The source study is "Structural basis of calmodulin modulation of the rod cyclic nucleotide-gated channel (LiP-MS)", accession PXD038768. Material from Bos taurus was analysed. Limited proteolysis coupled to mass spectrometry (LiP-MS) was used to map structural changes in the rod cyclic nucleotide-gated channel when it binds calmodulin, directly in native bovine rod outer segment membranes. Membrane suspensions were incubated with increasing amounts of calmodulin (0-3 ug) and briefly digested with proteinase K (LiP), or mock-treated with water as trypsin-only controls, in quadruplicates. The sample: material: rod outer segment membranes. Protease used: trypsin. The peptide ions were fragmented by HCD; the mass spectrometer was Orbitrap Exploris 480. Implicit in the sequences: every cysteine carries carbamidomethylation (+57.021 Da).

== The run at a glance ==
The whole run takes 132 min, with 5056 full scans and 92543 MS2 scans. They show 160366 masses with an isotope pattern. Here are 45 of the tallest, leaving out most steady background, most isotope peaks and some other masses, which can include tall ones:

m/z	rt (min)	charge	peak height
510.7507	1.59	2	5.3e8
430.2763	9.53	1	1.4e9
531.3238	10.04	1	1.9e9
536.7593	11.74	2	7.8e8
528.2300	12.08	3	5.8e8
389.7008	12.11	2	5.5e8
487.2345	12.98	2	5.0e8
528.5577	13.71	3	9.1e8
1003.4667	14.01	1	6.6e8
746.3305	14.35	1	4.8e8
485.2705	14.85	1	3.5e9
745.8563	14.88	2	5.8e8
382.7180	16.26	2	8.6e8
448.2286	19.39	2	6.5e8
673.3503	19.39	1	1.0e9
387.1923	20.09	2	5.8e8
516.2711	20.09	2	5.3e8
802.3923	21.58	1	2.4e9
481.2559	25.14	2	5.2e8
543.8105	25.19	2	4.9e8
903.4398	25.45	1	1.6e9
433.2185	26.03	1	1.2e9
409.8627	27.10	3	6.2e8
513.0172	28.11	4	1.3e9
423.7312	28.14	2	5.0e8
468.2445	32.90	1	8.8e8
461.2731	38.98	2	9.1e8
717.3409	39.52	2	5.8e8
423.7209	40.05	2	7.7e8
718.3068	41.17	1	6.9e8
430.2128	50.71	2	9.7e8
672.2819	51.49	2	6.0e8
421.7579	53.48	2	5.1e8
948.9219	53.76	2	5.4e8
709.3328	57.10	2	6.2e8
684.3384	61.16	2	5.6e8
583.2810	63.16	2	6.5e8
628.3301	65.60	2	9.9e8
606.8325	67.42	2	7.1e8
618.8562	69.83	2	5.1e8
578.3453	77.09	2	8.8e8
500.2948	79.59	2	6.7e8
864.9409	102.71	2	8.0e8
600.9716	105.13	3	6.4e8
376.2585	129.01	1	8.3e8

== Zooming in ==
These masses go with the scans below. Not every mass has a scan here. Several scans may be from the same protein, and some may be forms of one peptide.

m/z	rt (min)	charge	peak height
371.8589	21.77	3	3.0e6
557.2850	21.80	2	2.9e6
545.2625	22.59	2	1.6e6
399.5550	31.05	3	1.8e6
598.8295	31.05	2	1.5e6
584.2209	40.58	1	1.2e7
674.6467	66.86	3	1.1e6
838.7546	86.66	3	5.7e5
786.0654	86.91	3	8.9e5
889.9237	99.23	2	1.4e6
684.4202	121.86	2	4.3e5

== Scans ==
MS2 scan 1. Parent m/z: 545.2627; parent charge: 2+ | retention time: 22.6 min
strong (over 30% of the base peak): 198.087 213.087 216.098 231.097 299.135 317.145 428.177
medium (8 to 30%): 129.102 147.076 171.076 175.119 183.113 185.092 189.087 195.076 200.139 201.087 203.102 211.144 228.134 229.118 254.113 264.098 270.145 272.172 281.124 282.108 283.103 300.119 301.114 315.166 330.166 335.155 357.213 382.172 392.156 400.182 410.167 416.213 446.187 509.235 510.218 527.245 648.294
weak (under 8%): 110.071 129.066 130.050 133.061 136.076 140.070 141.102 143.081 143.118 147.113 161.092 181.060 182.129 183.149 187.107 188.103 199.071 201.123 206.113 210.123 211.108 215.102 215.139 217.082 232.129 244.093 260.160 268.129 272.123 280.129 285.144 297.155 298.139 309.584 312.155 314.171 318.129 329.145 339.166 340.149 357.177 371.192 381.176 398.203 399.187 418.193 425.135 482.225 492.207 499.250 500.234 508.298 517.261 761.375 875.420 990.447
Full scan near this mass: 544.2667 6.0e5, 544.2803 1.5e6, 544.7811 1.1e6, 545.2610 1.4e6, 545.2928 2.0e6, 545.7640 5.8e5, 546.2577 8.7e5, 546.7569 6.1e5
Plausible peptides:
- VDNISEEQR (confidence 0.65)
Annotation: {"175.119": "y1", "187.107": "a2", "215.102": "b2", "329.145": "b3", "648.294": "y5", "761.375": "y6", "875.420": "y7", "990.447": "y8"}

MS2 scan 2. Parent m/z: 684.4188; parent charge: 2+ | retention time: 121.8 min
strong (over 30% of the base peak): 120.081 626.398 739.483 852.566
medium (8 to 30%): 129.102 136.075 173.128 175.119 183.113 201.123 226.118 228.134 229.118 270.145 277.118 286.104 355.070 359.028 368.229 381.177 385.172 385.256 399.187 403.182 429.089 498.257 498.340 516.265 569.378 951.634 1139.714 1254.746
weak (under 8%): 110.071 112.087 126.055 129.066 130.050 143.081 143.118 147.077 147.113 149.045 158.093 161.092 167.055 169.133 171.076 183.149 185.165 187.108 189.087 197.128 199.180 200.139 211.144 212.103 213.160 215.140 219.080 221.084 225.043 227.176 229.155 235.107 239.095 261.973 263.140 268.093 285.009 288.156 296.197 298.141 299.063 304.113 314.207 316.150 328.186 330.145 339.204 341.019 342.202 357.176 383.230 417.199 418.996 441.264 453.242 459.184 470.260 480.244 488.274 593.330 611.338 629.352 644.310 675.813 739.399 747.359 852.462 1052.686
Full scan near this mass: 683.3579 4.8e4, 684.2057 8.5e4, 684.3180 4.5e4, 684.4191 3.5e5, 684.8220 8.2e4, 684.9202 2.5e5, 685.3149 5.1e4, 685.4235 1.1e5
Plausible peptides:
- IDSTVLLGALPLR (confidence 0.99)
Annotation: {"112.087": "imm. R-17", "129.066": "int. GA", "158.093": "y1-17", "161.092": "int. ST-28", "171.076": "int. ST-18", "175.119": "y1", "183.149": "int. LP-28", "185.165": "int. VL-28", "189.087": "int. ST", "199.180": "int. LL-28", "201.123": "a2", "211.144": "int. LP", "213.160": "int. VL", "227.176": "int. LL", "229.118": "b2", "286.104": "int. DST-18", "288.156": "a3", "296.197": "int. TVL-18", "298.141": "b3-18", "304.113": "int. DST", "314.207": "int. TVL", "316.150": "b3", "339.204": "int. GALP", "368.229": "y3-17", "385.256": "y3", "399.187": "b4-18", "403.182": "int. DSTV", "417.199": "b4", "488.274": "a5", "498.257": "b5-18", "498.340": "y4", "516.265": "b5", "569.378": "y5", "611.338": "b6-18", "626.398": "y6", "629.352": "b6", "739.483": "y7", "852.566": "y8", "951.634": "y9", "1052.686": "y10", "1139.714": "y11", "1254.746": "y12"}

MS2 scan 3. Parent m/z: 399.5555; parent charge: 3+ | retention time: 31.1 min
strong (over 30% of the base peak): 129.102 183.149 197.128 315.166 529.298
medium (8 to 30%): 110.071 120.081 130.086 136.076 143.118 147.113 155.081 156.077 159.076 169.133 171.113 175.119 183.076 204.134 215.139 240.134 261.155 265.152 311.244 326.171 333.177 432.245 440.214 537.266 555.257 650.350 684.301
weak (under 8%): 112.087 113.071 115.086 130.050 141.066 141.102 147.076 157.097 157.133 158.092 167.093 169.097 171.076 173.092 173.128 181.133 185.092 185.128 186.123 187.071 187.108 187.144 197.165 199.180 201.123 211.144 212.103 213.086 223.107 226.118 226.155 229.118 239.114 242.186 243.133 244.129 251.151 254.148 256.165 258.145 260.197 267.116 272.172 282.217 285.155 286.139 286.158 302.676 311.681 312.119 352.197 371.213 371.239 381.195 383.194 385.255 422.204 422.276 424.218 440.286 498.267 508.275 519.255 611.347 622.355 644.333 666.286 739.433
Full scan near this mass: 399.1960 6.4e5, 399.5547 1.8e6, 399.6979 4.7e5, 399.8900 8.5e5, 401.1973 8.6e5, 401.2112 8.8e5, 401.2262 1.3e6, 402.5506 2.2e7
Plausible peptides:
- EAEKPIPVEGK (confidence 0.99)
Annotation: {"129.102": "y1-18", "130.086": "y1-17", "147.113": "y1", "167.093": "y3(2+)", "173.092": "a2", "183.076": "b2-18", "186.123": "y2-18", "187.108": "y2-17", "204.134": "y2", "265.152": "y5(2+)", "286.139": "int. VEG", "312.119": "b3-18", "315.166": "y3-18", "326.171": "b6-17(2+)", "333.177": "y3", "383.194": "int. PVEG", "432.245": "y4", "440.214": "b4-18", "529.298": "y5", "537.266": "b5-18", "650.350": "b6-18", "739.433": "y7"}

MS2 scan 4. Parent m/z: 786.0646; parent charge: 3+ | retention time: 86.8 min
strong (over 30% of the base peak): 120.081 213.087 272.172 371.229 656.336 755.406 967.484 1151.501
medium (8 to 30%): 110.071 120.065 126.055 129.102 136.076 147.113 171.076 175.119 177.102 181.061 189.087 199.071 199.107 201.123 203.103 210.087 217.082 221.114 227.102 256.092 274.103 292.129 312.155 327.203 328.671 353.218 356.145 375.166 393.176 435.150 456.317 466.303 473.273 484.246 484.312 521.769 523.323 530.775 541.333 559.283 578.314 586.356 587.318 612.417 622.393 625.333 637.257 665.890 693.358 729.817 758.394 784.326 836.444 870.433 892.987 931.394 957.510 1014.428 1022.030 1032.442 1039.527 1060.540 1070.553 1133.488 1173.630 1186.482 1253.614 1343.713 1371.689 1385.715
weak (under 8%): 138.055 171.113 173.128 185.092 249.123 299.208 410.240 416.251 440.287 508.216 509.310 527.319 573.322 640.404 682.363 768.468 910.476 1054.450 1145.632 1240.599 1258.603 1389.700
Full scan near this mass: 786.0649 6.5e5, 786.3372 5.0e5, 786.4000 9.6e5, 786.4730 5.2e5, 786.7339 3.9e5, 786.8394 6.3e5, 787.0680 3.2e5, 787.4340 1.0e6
Plausible peptides:
- ESPEELRPPGPSLPDVPGTEPR (confidence 0.99)
Annotation: {"175.119": "y1", "189.087": "a2", "199.071": "b2-18", "217.082": "b2", "272.172": "y2", "312.155": "int. PDV", "328.671": "y6(2+)", "356.145": "int. PEE", "484.246": "y9(2+)", "559.283": "y5", "625.333": "int. PEELR", "656.336": "y6", "755.406": "y7", "758.394": "y15(2+)", "836.444": "y16(2+)", "870.433": "y8", "892.987": "y17(2+)", "957.510": "y18(2+)", "967.484": "y9", "1022.030": "y19(2+)", "1070.553": "y20(2+)", "1258.603": "b12-18", "1371.689": "b13-18", "1389.700": "b13"}

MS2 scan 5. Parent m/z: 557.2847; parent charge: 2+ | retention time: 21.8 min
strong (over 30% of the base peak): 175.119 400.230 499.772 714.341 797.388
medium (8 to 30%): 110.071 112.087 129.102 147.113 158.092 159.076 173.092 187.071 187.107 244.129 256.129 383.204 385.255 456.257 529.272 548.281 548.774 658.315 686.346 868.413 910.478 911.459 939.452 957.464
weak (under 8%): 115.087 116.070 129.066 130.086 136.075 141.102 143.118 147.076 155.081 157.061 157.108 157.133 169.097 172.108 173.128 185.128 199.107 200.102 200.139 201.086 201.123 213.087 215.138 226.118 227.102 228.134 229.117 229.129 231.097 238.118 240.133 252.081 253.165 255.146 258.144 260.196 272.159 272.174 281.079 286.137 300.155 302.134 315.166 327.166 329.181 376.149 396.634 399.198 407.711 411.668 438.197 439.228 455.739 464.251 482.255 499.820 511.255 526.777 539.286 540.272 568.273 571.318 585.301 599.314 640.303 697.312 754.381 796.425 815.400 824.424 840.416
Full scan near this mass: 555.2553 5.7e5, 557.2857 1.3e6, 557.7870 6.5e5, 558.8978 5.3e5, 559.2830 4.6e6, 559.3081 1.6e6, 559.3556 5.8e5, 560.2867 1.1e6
Plausible peptides:
- DAIREEPGAR (confidence 0.99)
Annotation: {"112.087": "imm. R-17", "129.066": "int. GA", "155.081": "int. PG", "157.108": "y1-18", "157.133": "int. AI-28", "158.092": "y1-17", "159.076": "a2", "175.119": "y1", "185.128": "int. AI", "187.071": "b2", "199.107": "int. EP-28", "226.118": "int. PGA", "227.102": "int. EP", "229.129": "y2-17", "272.159": "a3", "300.155": "b3", "383.204": "y4-17", "399.198": "y7-17(2+)", "400.230": "y4", "407.711": "y7(2+)", "439.228": "b4-17", "455.739": "y8-17(2+)", "456.257": "b4", "464.251": "y8(2+)", "499.772": "y9(2+)", "529.272": "y5", "548.281": "p-18(2+)", "548.774": "p-17(2+)", "568.273": "b5-17", "585.301": "b5", "640.303": "y6-18", "658.315": "y6", "686.346": "a6", "697.312": "b6-17", "714.341": "b6", "797.388": "y7-17", "840.416": "a8", "868.413": "b8", "910.478": "y8-17", "911.459": "a9", "939.452": "b9"}

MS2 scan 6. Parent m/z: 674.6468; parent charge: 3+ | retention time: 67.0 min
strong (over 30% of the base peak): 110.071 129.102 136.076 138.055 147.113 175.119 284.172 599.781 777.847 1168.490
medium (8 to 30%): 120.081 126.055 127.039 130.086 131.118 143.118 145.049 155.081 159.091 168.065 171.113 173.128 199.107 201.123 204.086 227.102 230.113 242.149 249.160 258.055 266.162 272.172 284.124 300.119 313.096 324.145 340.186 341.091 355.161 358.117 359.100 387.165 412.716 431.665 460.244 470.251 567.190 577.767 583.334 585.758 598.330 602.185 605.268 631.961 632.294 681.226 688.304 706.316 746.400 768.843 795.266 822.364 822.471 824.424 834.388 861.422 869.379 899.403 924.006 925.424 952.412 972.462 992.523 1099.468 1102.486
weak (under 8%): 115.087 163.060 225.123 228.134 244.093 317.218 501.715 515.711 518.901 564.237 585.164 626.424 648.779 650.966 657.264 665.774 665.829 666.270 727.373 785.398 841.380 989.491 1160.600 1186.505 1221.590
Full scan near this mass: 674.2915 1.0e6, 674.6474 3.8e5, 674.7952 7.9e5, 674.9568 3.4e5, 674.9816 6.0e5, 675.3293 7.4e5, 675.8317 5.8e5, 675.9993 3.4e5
Plausible peptides:
- AGPELPSGDPAPAPEGPTAPR + a calcium ion in place of two protons (+37.947 Da) (site open) (confidence 0.40)
Annotation: {"175.119": "y1", "272.172": "y2", "355.161": "b4", "412.716": "y8(2+)", "598.330": "y6", "631.961": "y19(3+)", "632.294": "y19(3+) 13C", "648.779": "y13-17(2+)", "650.966": "y20(3+)", "727.373": "y7", "768.843": "y16-18(2+)", "777.847": "y16(2+)", "824.424": "y8", "834.388": "y17(2+)", "992.523": "y10", "1160.600": "y12"}

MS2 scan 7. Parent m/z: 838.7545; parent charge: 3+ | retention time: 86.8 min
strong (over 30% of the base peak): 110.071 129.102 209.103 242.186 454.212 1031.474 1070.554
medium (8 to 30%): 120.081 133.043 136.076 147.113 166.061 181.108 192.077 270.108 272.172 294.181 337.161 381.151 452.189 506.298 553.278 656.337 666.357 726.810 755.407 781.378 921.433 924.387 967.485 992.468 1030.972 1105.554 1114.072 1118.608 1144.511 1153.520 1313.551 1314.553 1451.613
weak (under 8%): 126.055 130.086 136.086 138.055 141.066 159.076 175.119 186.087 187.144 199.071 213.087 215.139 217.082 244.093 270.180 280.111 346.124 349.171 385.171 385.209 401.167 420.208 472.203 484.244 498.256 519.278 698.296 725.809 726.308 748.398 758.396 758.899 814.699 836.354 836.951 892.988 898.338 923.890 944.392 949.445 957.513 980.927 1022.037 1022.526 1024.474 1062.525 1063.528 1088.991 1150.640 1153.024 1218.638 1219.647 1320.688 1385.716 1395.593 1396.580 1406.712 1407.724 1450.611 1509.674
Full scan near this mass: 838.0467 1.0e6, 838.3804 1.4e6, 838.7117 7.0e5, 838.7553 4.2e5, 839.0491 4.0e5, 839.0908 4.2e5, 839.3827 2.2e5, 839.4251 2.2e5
Relative to scan 4, the neutral mass is about 158.07 Da heavier. The peaks in common include scan 4's y7, y9, y9(2+), y15(2+), y17(2+), y18(2+), y19(2+) and y20(2+).
Plausible peptides:
- ASESPEELRPPGPSLPDVPGTEPR (confidence 0.99)
Annotation: {"141.066": "b2-18", "159.076": "b2", "175.119": "y1", "270.108": "b3-18", "272.172": "y2", "472.203": "b5", "484.244": "y9(2+)", "656.337": "y6", "755.407": "y7", "758.396": "y15(2+)", "758.899": "y15(2+) 13C", "892.988": "y17(2+)", "957.513": "y18(2+)", "967.485": "y9", "1022.037": "y19(2+)", "1063.528": "y10-17", "1070.554": "y20(2+)", "1105.554": "y21-17(2+)", "1114.072": "y21(2+)"}

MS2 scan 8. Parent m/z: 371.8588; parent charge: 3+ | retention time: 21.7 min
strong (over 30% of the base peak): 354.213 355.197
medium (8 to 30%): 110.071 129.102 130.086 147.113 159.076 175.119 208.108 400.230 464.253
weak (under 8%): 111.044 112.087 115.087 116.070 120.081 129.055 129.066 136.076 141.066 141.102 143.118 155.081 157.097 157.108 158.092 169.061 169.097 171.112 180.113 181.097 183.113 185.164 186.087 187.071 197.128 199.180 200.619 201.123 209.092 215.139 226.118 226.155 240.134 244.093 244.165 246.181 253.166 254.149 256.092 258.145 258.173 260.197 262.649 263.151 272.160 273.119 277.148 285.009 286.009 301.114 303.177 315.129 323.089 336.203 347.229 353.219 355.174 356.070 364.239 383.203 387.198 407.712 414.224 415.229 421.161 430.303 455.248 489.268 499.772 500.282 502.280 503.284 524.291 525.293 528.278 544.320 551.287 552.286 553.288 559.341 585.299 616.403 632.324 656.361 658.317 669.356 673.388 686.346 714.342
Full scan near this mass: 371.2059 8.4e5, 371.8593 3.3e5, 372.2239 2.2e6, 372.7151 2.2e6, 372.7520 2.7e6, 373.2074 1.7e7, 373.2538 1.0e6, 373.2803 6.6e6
Same neutral mass as scan 5, in a different charge state and at about the same time. The peaks in common include that scan's b5, b6, y1, y4, y6, y7(2+), y8(2+) and y9(2+).
Plausible peptides:
- DAIREEPGAR (confidence 0.99)
Annotation: {"112.087": "imm. R-17", "157.108": "y1-18", "158.092": "y1-17", "159.076": "a2", "169.061": "b2-18", "175.119": "y1", "187.071": "b2", "200.619": "y4(2+)", "272.160": "a3", "303.177": "y3", "383.203": "y4-17", "400.230": "y4", "407.712": "y7(2+)", "455.248": "y8-18(2+)", "464.253": "y8(2+)", "499.772": "y9(2+)", "585.299": "b5", "658.317": "y6", "686.346": "a6", "714.342": "b6"}

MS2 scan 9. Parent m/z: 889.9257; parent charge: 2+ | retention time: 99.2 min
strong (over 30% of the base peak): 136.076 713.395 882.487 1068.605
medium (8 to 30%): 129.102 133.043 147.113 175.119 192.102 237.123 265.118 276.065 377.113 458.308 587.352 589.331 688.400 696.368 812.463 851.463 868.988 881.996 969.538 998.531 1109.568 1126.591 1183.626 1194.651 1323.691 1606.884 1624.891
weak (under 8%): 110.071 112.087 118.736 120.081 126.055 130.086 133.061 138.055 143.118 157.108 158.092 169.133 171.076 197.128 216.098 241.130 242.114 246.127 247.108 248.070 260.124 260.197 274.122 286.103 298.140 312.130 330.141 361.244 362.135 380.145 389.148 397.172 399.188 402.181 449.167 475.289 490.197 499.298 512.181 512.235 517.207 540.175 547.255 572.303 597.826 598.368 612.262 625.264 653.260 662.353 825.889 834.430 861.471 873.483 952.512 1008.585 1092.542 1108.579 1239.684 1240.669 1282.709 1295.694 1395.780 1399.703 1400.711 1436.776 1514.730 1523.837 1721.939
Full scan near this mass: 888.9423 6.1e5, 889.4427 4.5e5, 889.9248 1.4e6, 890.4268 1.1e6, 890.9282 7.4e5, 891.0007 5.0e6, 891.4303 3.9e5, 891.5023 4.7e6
Plausible peptides:
- YTDCLQFYVNNTLK (confidence 0.99)
Annotation: {"120.081": "imm. F", "129.102": "y1-18", "130.086": "y1-17", "133.043": "imm. C(cam)", "136.076": "imm. Y", "147.113": "y1", "237.123": "a2", "247.108": "b2-18", "260.197": "y2", "265.118": "b2", "312.130": "int. NNT-18", "330.141": "int. NNT", "361.244": "y3", "362.135": "b3-18", "377.113": "int. TDC", "380.145": "b3", "389.148": "int. DCL", "402.181": "int. CLQ", "475.289": "y4", "490.197": "int. TDCL", "512.181": "a4", "517.207": "int. DCLQ", "540.175": "b4", "572.303": "y5-17", "589.331": "y5", "625.264": "a5", "653.260": "b5", "688.400": "y6", "834.430": "y7-17", "851.463": "y7", "998.531": "y8", "1108.579": "y9-18", "1109.568": "y9-17", "1126.591": "y9", "1239.684": "y10", "1399.703": "y11", "1400.711": "y11 13C", "1514.730": "y12"}

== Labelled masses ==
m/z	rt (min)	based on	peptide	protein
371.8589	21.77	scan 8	DAIREEPGAR	RTN1
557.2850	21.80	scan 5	DAIREEPGAR	RTN1
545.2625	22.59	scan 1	VDNISEEQR (uncertain)	RTN1, if the peptide is right
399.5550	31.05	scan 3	EAEKPIPVEGK	RTN1
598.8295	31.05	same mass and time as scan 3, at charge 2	EAEKPIPVEGK	RTN1
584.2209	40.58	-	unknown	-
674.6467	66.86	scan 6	AGPELPSGDPAPAPEGPTAPR with a calcium ion in place of two protons (+37.947 Da); the site is not settled (only a guess)	RTN1, if the peptide is right
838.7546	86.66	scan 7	ASESPEELRPPGPSLPDVPGTEPR	RTN1
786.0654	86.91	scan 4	ESPEELRPPGPSLPDVPGTEPR	RTN1
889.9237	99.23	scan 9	YTDCLQFYVNNTLK	RTN1
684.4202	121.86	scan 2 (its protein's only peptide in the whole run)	IDSTVLLGALPLR	NDUFS3 (rests on one peptide)

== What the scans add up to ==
- Scans 3, 4, 5, 7, 8 and 9: 5 peptides of Reticulon (RTN1, E1BP30). These scans cover residues 136-159, 238-248, 496-505 and 675-688 of its 776 residues. Scans 1 and 6 may belong here too.